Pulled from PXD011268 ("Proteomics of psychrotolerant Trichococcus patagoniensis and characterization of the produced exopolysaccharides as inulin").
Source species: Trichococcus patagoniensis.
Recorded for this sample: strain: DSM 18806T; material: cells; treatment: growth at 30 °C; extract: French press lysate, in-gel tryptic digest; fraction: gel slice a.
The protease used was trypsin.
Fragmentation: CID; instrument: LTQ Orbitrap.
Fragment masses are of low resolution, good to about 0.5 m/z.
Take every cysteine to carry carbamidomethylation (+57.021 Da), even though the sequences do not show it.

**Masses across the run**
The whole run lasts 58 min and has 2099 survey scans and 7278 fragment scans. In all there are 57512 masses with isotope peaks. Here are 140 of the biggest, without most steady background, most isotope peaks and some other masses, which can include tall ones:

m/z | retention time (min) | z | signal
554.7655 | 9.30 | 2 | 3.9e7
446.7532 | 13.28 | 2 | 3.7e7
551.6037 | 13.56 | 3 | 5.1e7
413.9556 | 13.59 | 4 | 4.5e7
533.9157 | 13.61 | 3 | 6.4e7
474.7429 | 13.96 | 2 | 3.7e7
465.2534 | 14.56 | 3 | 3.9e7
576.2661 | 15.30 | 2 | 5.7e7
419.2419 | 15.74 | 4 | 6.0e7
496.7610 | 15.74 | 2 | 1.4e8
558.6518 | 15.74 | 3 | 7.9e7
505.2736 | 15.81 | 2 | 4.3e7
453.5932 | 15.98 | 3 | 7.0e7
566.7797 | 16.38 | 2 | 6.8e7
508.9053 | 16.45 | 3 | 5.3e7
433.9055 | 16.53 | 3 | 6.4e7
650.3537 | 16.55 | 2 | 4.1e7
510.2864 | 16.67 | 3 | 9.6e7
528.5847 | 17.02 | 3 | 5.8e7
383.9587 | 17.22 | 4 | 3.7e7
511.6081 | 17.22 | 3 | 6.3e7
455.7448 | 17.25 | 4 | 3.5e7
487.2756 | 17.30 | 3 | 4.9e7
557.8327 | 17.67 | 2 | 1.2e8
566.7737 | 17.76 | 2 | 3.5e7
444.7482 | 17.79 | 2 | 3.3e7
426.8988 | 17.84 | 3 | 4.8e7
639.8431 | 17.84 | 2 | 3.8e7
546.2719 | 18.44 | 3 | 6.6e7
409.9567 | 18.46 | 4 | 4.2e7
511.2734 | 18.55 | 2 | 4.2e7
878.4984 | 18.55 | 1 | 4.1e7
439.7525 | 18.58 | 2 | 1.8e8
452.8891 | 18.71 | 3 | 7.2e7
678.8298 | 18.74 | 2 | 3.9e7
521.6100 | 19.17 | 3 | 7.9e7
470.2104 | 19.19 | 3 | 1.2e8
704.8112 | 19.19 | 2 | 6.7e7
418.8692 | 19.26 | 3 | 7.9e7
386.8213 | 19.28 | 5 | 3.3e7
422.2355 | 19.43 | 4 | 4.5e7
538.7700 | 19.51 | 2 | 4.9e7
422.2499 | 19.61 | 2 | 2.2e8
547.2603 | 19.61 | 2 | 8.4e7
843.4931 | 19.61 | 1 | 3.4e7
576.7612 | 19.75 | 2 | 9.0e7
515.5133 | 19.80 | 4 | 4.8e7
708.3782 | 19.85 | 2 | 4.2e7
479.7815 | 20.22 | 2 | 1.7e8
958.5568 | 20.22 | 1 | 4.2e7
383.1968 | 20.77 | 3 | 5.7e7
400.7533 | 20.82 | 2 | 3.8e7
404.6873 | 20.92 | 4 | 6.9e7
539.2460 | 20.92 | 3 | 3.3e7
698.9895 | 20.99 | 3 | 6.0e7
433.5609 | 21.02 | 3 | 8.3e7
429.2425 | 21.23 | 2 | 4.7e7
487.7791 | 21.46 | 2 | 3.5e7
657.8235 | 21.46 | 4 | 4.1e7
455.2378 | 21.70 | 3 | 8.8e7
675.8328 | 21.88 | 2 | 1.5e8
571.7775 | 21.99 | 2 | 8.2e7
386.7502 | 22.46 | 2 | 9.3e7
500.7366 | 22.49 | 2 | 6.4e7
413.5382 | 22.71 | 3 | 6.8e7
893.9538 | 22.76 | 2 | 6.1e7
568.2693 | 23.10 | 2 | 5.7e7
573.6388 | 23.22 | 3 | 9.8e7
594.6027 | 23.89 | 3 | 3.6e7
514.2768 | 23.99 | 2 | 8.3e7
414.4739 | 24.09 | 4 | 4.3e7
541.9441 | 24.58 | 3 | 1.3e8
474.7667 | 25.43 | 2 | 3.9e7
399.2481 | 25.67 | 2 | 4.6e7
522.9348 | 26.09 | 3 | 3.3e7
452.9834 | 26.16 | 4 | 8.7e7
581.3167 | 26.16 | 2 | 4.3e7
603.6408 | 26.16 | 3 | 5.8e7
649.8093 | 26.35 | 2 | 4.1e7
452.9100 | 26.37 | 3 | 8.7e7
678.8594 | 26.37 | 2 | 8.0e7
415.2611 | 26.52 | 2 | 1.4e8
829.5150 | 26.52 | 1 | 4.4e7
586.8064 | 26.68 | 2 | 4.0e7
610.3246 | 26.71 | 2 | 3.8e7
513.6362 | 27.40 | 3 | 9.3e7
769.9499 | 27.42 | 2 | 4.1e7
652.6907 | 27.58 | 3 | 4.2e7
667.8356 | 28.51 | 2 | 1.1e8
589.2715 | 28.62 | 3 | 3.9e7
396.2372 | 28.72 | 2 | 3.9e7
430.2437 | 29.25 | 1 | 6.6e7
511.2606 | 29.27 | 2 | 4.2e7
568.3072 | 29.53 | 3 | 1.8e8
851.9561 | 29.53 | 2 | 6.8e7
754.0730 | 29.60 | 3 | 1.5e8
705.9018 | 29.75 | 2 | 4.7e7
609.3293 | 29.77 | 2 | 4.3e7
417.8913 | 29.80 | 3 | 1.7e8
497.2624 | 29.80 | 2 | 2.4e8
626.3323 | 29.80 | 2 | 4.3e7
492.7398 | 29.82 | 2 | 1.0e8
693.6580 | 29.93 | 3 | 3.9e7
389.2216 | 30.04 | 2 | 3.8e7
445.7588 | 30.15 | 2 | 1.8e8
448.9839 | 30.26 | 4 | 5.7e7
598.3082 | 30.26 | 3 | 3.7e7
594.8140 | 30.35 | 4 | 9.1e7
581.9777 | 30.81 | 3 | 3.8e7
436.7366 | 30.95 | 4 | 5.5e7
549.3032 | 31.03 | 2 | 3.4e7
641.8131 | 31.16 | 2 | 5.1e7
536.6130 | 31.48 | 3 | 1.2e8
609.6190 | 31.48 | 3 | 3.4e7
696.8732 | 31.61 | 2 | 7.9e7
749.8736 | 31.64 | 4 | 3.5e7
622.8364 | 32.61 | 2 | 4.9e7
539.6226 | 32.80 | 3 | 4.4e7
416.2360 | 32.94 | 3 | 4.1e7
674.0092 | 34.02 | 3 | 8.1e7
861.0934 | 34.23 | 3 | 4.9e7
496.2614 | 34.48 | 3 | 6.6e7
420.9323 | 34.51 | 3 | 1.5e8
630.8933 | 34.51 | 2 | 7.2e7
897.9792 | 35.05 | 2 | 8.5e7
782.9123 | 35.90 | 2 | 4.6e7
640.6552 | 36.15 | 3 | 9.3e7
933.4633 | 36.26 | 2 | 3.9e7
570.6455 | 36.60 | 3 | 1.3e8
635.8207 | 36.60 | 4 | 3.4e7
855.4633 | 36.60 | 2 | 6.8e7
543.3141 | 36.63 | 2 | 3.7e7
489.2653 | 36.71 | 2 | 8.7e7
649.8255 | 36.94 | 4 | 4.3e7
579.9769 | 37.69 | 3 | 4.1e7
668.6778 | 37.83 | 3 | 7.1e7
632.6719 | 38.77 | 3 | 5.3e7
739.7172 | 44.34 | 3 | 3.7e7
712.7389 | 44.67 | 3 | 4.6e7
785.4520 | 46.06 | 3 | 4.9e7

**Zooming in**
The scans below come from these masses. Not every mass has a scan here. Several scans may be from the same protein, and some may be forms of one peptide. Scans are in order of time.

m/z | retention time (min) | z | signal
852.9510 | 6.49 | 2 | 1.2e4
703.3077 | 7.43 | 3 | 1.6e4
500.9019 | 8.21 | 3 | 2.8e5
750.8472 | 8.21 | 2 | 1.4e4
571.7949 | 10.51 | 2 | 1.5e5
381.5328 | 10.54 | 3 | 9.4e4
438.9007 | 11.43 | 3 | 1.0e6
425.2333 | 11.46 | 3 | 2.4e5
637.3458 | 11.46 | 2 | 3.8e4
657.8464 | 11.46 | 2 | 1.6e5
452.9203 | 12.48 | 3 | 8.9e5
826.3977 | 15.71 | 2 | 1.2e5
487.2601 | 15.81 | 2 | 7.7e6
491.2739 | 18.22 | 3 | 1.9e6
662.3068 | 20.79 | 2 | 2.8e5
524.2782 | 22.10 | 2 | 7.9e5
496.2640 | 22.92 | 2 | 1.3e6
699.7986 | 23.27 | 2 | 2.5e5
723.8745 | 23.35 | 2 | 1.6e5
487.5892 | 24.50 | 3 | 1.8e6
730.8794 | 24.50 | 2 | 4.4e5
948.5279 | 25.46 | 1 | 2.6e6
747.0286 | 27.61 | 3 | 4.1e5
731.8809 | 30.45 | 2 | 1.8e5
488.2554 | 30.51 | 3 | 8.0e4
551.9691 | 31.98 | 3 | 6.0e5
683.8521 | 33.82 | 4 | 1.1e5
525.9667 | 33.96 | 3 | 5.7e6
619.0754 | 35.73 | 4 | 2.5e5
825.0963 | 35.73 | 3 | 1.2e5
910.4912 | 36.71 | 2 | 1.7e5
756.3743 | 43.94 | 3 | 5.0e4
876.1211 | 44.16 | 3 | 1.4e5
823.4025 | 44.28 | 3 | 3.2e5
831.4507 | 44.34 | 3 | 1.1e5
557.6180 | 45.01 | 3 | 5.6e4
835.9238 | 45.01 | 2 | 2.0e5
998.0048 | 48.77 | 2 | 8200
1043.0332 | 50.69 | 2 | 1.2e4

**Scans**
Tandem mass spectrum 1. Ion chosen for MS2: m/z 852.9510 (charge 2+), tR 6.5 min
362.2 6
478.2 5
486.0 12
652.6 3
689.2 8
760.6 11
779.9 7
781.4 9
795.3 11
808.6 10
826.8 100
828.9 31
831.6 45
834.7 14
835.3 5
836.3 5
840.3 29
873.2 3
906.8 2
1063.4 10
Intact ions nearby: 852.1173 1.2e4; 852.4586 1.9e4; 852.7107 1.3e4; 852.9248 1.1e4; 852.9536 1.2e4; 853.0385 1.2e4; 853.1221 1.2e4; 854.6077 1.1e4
Assignment: unassigned

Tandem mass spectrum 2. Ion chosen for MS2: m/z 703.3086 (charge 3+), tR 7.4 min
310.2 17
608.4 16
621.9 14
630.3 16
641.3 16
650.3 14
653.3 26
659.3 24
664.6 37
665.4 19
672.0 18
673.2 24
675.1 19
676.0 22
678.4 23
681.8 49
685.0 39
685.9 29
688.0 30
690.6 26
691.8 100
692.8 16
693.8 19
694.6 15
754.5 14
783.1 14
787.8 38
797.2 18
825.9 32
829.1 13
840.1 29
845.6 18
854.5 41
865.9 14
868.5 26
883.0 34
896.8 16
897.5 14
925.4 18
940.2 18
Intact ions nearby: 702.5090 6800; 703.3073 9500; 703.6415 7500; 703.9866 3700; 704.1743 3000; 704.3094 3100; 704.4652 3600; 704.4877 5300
Assignment: not identified

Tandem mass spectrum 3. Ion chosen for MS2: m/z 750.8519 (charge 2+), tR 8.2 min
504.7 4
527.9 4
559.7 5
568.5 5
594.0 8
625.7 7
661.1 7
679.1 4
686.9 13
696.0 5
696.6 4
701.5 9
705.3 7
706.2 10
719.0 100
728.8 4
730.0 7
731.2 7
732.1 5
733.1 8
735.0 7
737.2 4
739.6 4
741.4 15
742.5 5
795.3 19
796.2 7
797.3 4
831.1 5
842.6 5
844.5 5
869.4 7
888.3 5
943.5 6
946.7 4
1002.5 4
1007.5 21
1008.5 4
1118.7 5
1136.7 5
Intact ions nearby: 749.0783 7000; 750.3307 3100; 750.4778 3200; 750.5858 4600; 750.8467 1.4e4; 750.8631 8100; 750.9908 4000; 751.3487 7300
Assignment: IHDQPDPTKM(+15.99)M(+15.99)R - high
Ion assignments:
706.2,b6
795.3,y6
796.2,y6 13C
1007.5,y8
1008.5,y8 13C

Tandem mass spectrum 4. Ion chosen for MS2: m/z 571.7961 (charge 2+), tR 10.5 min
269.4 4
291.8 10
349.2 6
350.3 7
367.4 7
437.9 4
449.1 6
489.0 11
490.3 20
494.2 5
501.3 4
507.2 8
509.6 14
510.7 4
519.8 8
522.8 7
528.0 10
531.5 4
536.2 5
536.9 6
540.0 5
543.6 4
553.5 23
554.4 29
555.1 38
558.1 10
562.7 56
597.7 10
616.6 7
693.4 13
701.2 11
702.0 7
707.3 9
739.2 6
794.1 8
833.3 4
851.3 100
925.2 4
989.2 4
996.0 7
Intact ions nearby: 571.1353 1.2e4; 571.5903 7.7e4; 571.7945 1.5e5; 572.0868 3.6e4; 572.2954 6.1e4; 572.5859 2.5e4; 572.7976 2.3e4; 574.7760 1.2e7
Assignment: YKGTMGTSVAK - very high
Ion assignments:
291.8,b2
490.3,y10²⁺
562.7,parent-H2O²⁺
693.4,y7
739.2,b7
833.3,y9-H2O
851.3,y9
925.2,b9

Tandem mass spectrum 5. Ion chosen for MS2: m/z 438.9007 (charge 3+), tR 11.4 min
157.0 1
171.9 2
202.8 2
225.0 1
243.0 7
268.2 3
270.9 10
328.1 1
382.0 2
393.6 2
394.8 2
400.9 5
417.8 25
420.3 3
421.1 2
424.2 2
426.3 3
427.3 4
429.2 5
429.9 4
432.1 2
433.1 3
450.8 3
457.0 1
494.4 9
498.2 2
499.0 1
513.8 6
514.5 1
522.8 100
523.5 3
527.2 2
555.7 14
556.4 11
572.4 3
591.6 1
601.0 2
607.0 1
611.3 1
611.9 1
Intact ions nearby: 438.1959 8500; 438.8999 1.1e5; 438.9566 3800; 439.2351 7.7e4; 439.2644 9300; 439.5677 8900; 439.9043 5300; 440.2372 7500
Assignment: GGGVGSNGSTLRPR - very high
Ion assignments:
270.9,b4 or y4²⁺
433.1,parent-H2O³⁺
450.8,y8²⁺
494.4,y9²⁺
522.8,y10²⁺ or b12²⁺
572.4,y11²⁺
601.0,y12²⁺

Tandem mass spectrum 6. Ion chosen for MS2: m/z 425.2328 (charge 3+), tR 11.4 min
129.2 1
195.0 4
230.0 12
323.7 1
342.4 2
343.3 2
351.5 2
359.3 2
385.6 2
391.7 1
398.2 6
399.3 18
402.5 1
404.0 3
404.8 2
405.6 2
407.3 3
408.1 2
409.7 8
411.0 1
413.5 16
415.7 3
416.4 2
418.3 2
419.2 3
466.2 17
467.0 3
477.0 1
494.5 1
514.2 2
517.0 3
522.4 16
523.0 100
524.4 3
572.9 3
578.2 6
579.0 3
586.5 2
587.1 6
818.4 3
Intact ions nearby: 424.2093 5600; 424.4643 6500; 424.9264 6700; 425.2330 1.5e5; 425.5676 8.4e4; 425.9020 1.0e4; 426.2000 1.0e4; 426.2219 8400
Assignment: TQLITGNKNER - very high
Ion assignments:
230.0,b2
409.7,y7²⁺
418.3,y3
466.2,y8²⁺
523.0,y9²⁺
587.1,y10²⁺
818.4,y7

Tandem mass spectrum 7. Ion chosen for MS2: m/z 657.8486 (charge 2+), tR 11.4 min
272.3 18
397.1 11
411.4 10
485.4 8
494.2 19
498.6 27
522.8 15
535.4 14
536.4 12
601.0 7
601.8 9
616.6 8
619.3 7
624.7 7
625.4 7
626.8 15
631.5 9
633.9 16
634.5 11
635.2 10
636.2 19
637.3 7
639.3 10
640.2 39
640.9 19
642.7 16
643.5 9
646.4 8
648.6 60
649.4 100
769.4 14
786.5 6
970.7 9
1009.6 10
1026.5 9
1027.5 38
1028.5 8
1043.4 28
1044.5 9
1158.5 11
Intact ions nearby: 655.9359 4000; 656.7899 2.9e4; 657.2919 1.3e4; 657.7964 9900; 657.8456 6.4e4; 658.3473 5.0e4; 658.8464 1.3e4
Assignment: GGGVGSNGSTLRPR - high
Ion assignments:
272.3,y2
397.1,b6-H2O
411.4,y3-NH3
485.4,y9-H2O²⁺
522.8,y10²⁺ or b12²⁺
601.0,y12²⁺
624.7,y5-H2O
625.4,y5-NH3
642.7,y5
648.6,parent-H2O²⁺
786.5,y7
970.7,y9-NH3
1026.5,b12-NH3 or y10-H2O
1043.4,b12
1044.5,b12 13C

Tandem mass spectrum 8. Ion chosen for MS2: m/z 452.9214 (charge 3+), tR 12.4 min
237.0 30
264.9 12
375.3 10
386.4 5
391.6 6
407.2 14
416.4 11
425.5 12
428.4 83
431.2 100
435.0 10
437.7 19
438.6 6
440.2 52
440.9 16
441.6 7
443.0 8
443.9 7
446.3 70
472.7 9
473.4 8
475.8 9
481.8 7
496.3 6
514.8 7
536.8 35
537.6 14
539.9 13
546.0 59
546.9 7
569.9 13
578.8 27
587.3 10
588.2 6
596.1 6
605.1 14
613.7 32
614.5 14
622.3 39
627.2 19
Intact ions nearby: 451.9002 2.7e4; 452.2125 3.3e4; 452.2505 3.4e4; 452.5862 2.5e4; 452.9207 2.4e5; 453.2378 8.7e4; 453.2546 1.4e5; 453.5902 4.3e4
Assignment: none found

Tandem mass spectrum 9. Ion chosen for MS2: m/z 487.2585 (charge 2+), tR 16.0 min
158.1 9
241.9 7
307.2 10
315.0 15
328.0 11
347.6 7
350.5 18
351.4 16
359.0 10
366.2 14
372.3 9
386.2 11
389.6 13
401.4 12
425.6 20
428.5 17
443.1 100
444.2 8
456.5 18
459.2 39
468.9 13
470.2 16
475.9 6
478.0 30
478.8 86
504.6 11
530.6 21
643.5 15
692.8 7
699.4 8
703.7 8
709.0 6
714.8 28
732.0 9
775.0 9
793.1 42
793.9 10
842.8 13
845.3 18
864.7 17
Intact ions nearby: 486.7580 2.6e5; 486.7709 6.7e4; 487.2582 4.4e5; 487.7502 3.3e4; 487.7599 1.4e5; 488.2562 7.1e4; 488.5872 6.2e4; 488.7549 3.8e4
Assignment: none found

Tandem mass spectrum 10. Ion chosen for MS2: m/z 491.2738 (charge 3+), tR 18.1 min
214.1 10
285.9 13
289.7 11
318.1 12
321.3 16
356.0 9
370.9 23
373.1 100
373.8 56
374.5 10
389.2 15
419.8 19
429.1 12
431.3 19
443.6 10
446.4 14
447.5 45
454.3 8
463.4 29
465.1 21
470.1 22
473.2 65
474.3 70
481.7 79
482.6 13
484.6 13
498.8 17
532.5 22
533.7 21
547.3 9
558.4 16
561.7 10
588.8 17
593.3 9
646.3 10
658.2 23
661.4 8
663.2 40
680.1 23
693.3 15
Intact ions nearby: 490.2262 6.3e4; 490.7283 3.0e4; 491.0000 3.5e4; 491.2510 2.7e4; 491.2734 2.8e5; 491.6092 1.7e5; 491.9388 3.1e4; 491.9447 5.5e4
Assignment: none found

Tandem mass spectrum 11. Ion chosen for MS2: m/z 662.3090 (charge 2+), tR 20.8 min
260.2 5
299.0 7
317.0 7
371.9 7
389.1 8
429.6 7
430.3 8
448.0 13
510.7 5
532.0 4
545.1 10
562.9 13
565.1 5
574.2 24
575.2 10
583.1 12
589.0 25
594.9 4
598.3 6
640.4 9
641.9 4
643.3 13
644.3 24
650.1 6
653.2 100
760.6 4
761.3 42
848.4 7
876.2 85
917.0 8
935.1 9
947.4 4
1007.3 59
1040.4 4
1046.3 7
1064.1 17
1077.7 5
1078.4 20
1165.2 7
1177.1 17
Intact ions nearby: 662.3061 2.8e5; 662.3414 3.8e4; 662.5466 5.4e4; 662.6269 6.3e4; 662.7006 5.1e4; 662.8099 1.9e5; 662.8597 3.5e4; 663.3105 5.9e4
Assignment: TGSAMDGDTVELK - very high
Ion assignments:
260.2,y2
299.0,b4-H2O
317.0,b4
389.1,y3
429.6,y8-H2O²⁺
448.0,b5
545.1,b6-H2O
562.9,b6
574.2,y11-H2O²⁺
583.1,y11²⁺
589.0,y5
653.2,parent-H2O²⁺
761.3,y7
876.2,y8
917.0,b10-H2O
935.1,b10
1007.3,y9
1046.3,b11-H2O
1064.1,b11
1078.4,y10
1165.2,y11
1177.1,b12

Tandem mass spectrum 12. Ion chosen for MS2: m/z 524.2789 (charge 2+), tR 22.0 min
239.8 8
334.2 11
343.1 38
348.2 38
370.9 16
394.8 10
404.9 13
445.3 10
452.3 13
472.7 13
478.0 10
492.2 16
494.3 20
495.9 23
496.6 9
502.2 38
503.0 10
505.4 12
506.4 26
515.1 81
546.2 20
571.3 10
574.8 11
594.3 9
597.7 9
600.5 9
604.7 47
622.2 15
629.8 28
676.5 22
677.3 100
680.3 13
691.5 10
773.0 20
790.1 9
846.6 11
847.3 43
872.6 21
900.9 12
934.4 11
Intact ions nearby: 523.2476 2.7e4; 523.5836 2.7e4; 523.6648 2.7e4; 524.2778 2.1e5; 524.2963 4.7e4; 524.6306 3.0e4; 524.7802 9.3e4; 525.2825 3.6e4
Assignment: LSGLMEAAQK - very high
Ion assignments:
343.1,a4
502.2,b5
503.0,b5 13C
515.1,parent-H2O²⁺
546.2,y5
677.3,y6
847.3,y8
934.4,y9

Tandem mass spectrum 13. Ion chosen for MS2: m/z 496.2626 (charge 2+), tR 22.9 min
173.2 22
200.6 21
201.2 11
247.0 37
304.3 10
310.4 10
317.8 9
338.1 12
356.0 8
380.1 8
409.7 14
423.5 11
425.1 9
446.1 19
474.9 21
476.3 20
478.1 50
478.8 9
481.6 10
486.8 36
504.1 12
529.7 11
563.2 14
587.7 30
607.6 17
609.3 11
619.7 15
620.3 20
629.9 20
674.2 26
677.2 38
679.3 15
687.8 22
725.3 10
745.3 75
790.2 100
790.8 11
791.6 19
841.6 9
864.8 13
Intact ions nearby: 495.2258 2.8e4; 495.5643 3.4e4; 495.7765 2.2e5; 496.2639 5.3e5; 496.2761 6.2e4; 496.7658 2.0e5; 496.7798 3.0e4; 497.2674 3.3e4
Assignment: VFAQLEER - high
Ion assignments:
247.0,b2
304.3,y2
446.1,b4
486.8,parent-H2O²⁺
674.2,y5
745.3,y6

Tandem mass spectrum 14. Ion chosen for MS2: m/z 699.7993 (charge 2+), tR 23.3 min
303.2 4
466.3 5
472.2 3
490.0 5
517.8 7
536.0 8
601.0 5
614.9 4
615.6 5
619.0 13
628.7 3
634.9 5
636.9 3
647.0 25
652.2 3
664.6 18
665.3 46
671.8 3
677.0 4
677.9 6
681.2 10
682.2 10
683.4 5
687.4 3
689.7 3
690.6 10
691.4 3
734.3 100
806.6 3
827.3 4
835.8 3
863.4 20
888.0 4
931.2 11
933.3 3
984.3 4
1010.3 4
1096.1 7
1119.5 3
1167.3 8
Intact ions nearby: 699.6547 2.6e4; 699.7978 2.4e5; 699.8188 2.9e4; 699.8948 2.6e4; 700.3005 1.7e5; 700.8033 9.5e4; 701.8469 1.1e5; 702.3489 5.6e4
Assignment: NADGGSYPEFEGR - high
Ion assignments:
647.0,b7-H2O
665.3,b7
690.6,parent-H2O²⁺
734.3,y6
863.4,a9
984.3,y8
1010.3,a10
1167.3,b11

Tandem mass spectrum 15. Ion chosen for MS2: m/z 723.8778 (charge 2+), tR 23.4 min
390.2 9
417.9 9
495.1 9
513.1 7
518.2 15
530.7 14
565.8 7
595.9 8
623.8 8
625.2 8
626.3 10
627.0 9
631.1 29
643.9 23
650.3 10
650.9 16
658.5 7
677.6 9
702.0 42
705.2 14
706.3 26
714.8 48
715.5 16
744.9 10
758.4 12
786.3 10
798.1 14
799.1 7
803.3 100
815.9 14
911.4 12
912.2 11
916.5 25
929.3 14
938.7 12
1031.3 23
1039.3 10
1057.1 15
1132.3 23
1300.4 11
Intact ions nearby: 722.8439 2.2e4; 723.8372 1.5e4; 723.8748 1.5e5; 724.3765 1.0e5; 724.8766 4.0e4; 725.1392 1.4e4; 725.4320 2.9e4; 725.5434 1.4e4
Assignment: LSNTDITALQNEK - very high
Ion assignments:
513.1,b5-H2O
518.2,y4
623.8,y11²⁺
631.1,y5
643.9,b6
702.0,y6
714.8,parent-H2O²⁺
715.5,parent-NH3²⁺
798.1,b8-H2O
803.3,y7
912.2,b9-NH3
916.5,y8
929.3,b9
1031.3,y9
1039.3,b10-H2O
1132.3,y10
1300.4,b12

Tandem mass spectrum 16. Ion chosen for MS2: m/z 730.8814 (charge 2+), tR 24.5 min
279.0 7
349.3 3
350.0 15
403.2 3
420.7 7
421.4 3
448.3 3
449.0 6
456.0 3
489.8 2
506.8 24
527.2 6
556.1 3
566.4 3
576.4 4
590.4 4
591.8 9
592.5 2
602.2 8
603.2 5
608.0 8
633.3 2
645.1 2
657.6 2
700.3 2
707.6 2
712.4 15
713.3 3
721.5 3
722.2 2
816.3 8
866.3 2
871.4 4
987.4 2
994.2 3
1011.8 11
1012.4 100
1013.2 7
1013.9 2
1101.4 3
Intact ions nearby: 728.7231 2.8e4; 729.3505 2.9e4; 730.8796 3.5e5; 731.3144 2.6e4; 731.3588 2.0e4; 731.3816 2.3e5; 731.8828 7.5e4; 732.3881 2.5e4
Assignment: YDAVPVGHYGLAAK - high
Ion assignments:
279.0,b2
350.0,b3
449.0,b4
506.8,y10²⁺
556.1,y11²⁺
591.8,y12²⁺
645.1,b6
816.3,y8
1012.4,y10
1013.2,y10 13C

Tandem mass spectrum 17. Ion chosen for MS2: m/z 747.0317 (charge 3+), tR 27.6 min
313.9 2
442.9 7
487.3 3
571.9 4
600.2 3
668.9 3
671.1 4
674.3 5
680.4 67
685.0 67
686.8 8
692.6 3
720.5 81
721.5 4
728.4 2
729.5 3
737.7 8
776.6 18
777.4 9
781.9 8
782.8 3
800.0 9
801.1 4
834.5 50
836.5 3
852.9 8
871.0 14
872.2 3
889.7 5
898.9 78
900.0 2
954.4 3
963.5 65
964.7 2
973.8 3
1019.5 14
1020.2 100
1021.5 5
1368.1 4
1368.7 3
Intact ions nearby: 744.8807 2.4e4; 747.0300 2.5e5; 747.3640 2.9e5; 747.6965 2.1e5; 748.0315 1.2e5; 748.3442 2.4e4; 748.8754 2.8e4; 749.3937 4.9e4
Assignment: SILEEDIAPASDSGEAHLQEK - high
Ion assignments:
313.9,b3
442.9,b4
571.9,b5
668.9,b6-H2O
680.4,y19³⁺
685.0,y13²⁺
720.5,y14²⁺
776.6,y15²⁺
800.0,b7
801.1,b7 13C
834.5,y16²⁺
852.9,b17-H2O²⁺
871.0,b8
872.2,b8 13C
889.7,y17-H2O²⁺
898.9,y17²⁺
954.4,y18-H2O²⁺
963.5,y18²⁺
1020.2,y19²⁺

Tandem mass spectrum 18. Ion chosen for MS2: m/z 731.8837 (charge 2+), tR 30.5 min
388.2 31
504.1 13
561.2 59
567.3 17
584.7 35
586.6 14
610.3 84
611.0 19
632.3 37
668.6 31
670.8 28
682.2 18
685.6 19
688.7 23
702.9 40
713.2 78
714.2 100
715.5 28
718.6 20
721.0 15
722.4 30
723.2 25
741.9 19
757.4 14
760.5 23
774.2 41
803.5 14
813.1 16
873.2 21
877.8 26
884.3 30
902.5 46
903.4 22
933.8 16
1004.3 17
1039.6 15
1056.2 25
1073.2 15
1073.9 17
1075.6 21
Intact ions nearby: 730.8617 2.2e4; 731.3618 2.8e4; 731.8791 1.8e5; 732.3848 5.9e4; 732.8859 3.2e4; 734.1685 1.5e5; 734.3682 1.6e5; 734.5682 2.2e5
Assignment: VFELTVAAAGNNEK - very high
Ion assignments:
504.1,y4
561.2,y5
632.3,y6
722.4,parent-H2O²⁺
760.5,b7
774.2,y8
873.2,y9
902.5,b9
903.4,b9 13C

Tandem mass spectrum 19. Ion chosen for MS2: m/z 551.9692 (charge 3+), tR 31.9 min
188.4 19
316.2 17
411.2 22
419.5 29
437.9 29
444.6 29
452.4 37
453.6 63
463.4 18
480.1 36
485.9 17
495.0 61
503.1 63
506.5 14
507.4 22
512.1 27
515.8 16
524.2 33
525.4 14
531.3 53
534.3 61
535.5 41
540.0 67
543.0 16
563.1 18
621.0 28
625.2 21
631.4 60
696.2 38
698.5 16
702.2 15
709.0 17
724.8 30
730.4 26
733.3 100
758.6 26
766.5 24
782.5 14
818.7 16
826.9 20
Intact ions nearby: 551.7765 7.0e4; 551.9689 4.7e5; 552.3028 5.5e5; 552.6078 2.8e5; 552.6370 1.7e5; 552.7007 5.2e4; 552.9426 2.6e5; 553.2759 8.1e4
Assignment: TSGGLHGVGASVVNALSK - high
Ion assignments:
419.5,b10²⁺
631.4,y6
730.4,y7
733.3,y16²⁺
766.5,b9

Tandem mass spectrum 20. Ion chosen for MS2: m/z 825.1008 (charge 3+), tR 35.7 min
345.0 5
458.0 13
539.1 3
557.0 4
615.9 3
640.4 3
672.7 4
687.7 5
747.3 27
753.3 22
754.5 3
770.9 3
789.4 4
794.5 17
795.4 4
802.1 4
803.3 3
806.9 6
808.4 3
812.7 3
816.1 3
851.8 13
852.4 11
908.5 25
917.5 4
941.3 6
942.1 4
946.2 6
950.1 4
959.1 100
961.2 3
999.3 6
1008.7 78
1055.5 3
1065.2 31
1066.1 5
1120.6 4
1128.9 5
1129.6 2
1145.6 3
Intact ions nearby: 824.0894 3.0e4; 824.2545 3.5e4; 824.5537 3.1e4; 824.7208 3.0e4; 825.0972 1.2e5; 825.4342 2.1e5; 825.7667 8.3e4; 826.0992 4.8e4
Assignment: SEQIVTIDGADAKDLDDAISLKR - very high
Ion assignments:
345.0,b3
458.0,b4
539.1,b5-H2O
747.3,y21-H2O³⁺ or y21-NH3³⁺
753.3,b7-H2O or y21³⁺
794.5,y15²⁺
851.8,y16²⁺
908.5,y17²⁺
917.5,y8
959.1,y18²⁺
1008.7,y19²⁺
1065.2,y20²⁺
1145.6,y10

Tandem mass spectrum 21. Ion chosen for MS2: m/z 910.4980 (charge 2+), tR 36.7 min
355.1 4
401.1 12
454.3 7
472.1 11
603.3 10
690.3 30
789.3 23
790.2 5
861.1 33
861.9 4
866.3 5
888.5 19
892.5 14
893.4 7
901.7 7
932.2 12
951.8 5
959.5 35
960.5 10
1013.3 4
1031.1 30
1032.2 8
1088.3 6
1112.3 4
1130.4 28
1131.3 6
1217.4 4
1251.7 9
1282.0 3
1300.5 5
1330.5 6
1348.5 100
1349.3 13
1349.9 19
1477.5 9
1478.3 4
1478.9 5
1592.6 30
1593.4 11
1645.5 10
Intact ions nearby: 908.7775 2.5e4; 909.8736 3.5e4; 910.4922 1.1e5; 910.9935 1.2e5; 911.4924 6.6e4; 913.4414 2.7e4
Assignment: VKDEPYEAVVSTTLLR - very high
Ion assignments:
401.1,y3
454.3,b4-H2O
472.1,b4
603.3,y5
690.3,y6
789.3,y7
790.2,y7 13C
861.1,y15²⁺ or b7
888.5,y8
932.2,b8
959.5,y9
960.5,y9 13C
1013.3,b9-H2O
1031.1,b9
1032.2,b9 13C
1088.3,y10
1112.3,b10-H2O
1130.4,b10
1131.3,b10 13C
1217.4,b11
1251.7,y11
1300.5,b12-H2O
1330.5,y12-H2O
1348.5,y12
1477.5,y13
1478.3,y13 13C
1592.6,y14
1593.4,y14 13C
1645.5,b15

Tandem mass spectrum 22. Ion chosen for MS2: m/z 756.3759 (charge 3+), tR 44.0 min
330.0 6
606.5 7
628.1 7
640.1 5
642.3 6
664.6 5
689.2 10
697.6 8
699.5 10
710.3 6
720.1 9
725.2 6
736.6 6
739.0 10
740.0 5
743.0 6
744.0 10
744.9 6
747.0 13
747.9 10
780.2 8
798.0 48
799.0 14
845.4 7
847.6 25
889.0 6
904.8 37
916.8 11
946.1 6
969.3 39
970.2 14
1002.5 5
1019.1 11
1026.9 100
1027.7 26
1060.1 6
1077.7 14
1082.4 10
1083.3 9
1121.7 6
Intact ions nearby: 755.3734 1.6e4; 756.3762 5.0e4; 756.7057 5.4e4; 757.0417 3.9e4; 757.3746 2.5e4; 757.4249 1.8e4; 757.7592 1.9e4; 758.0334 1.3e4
Assignment: LTDEDVSLDTVAAYLDRNEK - high
Ion assignments:
330.0,b3
798.0,y14²⁺
845.4,a8
847.6,y15²⁺
904.8,y16²⁺
969.3,y17²⁺
1026.9,y18²⁺
1077.7,y19²⁺

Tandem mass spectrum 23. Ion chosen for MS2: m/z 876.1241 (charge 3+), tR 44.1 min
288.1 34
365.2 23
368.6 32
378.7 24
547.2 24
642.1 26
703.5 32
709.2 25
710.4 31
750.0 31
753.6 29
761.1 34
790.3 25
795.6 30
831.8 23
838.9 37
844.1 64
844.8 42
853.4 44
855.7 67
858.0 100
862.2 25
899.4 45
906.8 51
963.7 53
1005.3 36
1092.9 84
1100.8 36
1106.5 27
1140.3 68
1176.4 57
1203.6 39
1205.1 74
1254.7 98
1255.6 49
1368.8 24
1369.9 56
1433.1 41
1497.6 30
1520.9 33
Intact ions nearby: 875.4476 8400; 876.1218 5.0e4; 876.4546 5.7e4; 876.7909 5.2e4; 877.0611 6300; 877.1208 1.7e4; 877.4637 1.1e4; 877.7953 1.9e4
Assignment: unassigned

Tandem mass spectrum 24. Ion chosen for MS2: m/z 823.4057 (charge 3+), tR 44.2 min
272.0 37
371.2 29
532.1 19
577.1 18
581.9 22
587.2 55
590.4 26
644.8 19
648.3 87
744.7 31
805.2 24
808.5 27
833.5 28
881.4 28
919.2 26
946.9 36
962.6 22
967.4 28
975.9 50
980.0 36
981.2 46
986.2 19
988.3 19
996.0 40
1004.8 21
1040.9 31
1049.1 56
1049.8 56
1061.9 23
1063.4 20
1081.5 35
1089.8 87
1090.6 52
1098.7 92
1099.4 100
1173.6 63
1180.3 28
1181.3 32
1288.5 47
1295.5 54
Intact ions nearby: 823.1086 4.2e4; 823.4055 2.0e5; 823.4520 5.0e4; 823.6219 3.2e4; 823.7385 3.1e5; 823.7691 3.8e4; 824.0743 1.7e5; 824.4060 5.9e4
Assignment: SNDRGFGFVTVDPNESDLFVPR - very high
Ion assignments:
272.0,y2
371.2,y3
581.9,b11-H2O²⁺
587.2,y10²⁺
644.8,y11²⁺
648.3,b12²⁺
744.7,y13²⁺
833.5,y7
881.4,b8
919.2,b17²⁺
962.6,y8
967.4,b18-NH3²⁺ or b18-H2O²⁺
975.9,b18²⁺
1049.8,b19²⁺
1063.4,b10-H2O
1081.5,b10
1099.4,b20²⁺
1173.6,y10
1180.3,b11
1288.5,y11
1295.5,b12

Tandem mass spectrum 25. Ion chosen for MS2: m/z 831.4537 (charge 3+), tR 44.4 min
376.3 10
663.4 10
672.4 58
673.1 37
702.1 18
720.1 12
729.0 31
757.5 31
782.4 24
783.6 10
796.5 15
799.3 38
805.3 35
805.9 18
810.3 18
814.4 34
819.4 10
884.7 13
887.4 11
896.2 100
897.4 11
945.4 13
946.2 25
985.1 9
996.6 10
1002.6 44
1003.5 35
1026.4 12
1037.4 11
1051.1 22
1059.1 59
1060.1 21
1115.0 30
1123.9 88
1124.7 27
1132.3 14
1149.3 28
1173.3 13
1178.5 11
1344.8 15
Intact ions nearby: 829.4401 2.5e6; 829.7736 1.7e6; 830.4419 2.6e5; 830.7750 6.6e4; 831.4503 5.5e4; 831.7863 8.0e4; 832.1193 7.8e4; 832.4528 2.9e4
Assignment: M(+15.99)VELNVYNGIPHLLTPVVTNPR - very high
Ion assignments:
663.4,y12-H2O²⁺
672.4,y12²⁺
702.1,b6
729.0,y13²⁺
757.5,y14²⁺
782.4,y7
796.5,b14-H2O²⁺
805.3,b14²⁺
814.4,y15²⁺
896.2,y16²⁺
996.6,y9
1002.6,y18²⁺
1059.1,y19²⁺
1123.9,y20²⁺
1132.3,b10-NH3
1149.3,b10
1173.3,y21²⁺

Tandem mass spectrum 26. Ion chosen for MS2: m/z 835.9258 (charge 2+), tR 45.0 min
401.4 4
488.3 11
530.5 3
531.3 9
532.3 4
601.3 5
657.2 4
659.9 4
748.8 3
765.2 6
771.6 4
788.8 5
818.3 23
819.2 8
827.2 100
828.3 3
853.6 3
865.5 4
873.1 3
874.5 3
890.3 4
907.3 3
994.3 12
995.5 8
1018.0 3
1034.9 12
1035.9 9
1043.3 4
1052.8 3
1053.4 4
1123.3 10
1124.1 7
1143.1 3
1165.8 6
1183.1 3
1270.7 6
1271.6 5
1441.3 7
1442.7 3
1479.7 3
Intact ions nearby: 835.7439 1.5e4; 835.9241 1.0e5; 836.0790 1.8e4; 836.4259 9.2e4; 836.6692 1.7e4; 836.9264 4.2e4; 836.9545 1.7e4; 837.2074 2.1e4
Assignment: QTGNFEETYISLLR - very high
Ion assignments:
401.4,y3
488.3,y4
531.3,b5-NH3
532.3,b5-NH3 13C
601.3,y5
827.2,parent-H2O²⁺
865.5,y7
890.3,b8-NH3
907.3,b8
994.3,y8
995.5,y8 13C
1053.4,b9-NH3
1123.3,y9
1124.1,y9 13C
1479.7,b13-NH3

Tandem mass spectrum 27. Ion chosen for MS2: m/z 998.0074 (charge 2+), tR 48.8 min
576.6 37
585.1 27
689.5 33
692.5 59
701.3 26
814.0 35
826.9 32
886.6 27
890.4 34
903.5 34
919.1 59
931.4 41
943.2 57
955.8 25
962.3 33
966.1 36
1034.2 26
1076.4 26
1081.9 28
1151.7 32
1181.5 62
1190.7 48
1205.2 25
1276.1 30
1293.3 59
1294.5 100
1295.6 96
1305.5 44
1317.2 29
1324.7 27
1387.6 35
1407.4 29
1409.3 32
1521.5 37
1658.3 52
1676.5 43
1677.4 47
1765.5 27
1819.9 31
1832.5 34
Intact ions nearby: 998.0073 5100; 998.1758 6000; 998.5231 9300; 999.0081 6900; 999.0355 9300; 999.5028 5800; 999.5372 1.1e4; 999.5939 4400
Assignment: TQGITSIIFDEVDTGVSGR - very high
Ion assignments:
701.3,b7
814.0,b8
919.1,y9
1034.2,y10
1076.4,b10
1181.5,y11
1205.2,b11
1294.5,y12
1295.6,y12 13C
1407.4,y13
1676.5,b16
1677.4,b16 13C
1765.5,y17

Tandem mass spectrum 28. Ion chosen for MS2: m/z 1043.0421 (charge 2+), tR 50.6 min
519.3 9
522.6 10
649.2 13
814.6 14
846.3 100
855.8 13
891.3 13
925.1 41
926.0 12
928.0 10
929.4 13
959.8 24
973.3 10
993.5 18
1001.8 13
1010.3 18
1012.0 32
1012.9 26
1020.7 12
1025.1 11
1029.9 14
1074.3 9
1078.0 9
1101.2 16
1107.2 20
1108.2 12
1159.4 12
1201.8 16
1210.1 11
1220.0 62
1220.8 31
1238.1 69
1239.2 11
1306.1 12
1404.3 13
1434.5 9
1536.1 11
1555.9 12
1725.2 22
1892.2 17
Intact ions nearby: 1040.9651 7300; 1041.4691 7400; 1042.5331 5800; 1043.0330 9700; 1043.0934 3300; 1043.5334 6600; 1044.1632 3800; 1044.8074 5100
Assignment: IIFM(+15.99)DCELSLPNLYAIR as its M+1 isotope - moderate
Ion assignments:
846.3,y7
855.8,y14²⁺
925.1,b7
926.0,b7 13C
929.4,y15²⁺
1010.3,a8
1107.2,b9-H2O
1108.2,b9-H2O 13C
1159.4,y10
1238.1,b10
1239.2,b10 13C

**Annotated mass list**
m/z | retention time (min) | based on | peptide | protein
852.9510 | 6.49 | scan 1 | unknown | -
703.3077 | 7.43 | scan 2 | unknown | -
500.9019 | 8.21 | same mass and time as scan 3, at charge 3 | IHDQPDPTKM(+15.99)M(+15.99)R | rnr
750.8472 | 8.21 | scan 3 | IHDQPDPTKM(+15.99)M(+15.99)R | rnr
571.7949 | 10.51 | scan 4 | YKGTMGTSVAK | CoA-disulfide reductase (A0A2T5IQ00)
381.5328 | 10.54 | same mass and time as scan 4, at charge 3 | YKGTMGTSVAK | CoA-disulfide reductase (A0A2T5IQ00)
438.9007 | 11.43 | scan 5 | GGGVGSNGSTLRPR | Vitamin B12-dependent ribonucleotide reductase (A0A2T5IJT7)
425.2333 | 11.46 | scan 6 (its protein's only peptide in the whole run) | TQLITGNKNER | SWIM zinc finger protein (A0A2T5IMZ2) (rests on one peptide)
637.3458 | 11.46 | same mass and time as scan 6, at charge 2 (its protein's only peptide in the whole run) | TQLITGNKNER | SWIM zinc finger protein (A0A2T5IMZ2) (rests on one peptide)
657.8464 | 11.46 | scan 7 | GGGVGSNGSTLRPR | Vitamin B12-dependent ribonucleotide reductase (A0A2T5IJT7)
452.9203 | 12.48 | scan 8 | unknown | -
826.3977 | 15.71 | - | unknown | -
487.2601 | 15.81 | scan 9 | unknown | -
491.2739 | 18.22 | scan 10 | unknown | -
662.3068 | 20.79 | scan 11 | TGSAMDGDTVELK | rnr
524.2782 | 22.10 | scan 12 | LSGLMEAAQK | PepF/M3 family oligoendopeptidase (A0A2T5IKJ4)
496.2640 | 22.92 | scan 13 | VFAQLEER | rnr
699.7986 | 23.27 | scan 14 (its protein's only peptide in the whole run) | NADGGSYPEFEGR | Branched-chain amino acid aminotransferase (A0A2T5IAU0) (rests on one peptide)
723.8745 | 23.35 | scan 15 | LSNTDITALQNEK | parC
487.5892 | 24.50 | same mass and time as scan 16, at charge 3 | YDAVPVGHYGLAAK | rnr
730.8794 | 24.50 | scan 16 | YDAVPVGHYGLAAK | rnr
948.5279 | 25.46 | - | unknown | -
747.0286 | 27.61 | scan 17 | SILEEDIAPASDSGEAHLQEK | parE
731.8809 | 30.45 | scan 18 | VFELTVAAAGNNEK | CoA-disulfide reductase (A0A2T5IQ00)
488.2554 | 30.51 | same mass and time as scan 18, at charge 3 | VFELTVAAAGNNEK | CoA-disulfide reductase (A0A2T5IQ00)
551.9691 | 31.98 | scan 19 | TSGGLHGVGASVVNALSK | parE
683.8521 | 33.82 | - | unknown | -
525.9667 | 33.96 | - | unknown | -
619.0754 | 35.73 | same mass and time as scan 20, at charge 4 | SEQIVTIDGADAKDLDDAISLKR | rnr
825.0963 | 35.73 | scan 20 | SEQIVTIDGADAKDLDDAISLKR | rnr
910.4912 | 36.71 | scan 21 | VKDEPYEAVVSTTLLR | rnr
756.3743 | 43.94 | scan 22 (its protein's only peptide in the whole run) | LTDEDVSLDTVAAYLDRNEK | ATP-dependent Lhr-like helicase (A0A2T5IDR5) (rests on one peptide)
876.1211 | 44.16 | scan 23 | unknown | -
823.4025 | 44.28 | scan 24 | SNDRGFGFVTVDPNESDLFVPR | rnr
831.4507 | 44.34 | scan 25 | M(+15.99)VELNVYNGIPHLLTPVVTNPR | DNA translocase FtsK (A0A2T5ILK2)
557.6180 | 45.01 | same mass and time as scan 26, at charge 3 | QTGNFEETYISLLR | PepF/M3 family oligoendopeptidase (A0A2T5IKJ4)
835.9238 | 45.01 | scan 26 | QTGNFEETYISLLR | PepF/M3 family oligoendopeptidase (A0A2T5IKJ4)
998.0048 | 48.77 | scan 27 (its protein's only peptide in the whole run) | TQGITSIIFDEVDTGVSGR | DNA repair protein RecN (A0A2T5IKI4) (rests on one peptide)
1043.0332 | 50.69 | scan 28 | IIFM(+15.99)DCELSLPNLYAIR as its M+1 isotope (uncertain) | parC, if the peptide is right

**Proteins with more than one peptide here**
- Scans 3, 11, 13, 16, 20, 21 and 24: 7 peptides of Ribonuclease R (rnr, A0A2T5IN73). These scans cover residues 46-53, 79-100, 103-115, 266-288, 487-498, 529-544 and 551-564 of its 788 residues.
- Scans 4 and 18: 2 peptides of CoA-disulfide reductase (C8U37_1024, A0A2T5IQ00). These scans cover residues 323-347 of its 833 residues.
- Scans 12 and 26: 2 peptides of PepF/M3 family oligoendopeptidase (C8U37_109111, A0A2T5IKJ4). These scans cover residues 483-492 and 542-555 of its 602 residues.
- Scans 17 and 19: 2 peptides of DNA topoisomerase 4 subunit B (parE, A0A2T5IKV5). These scans cover residues 113-130 and 643-663 of its 689 residues.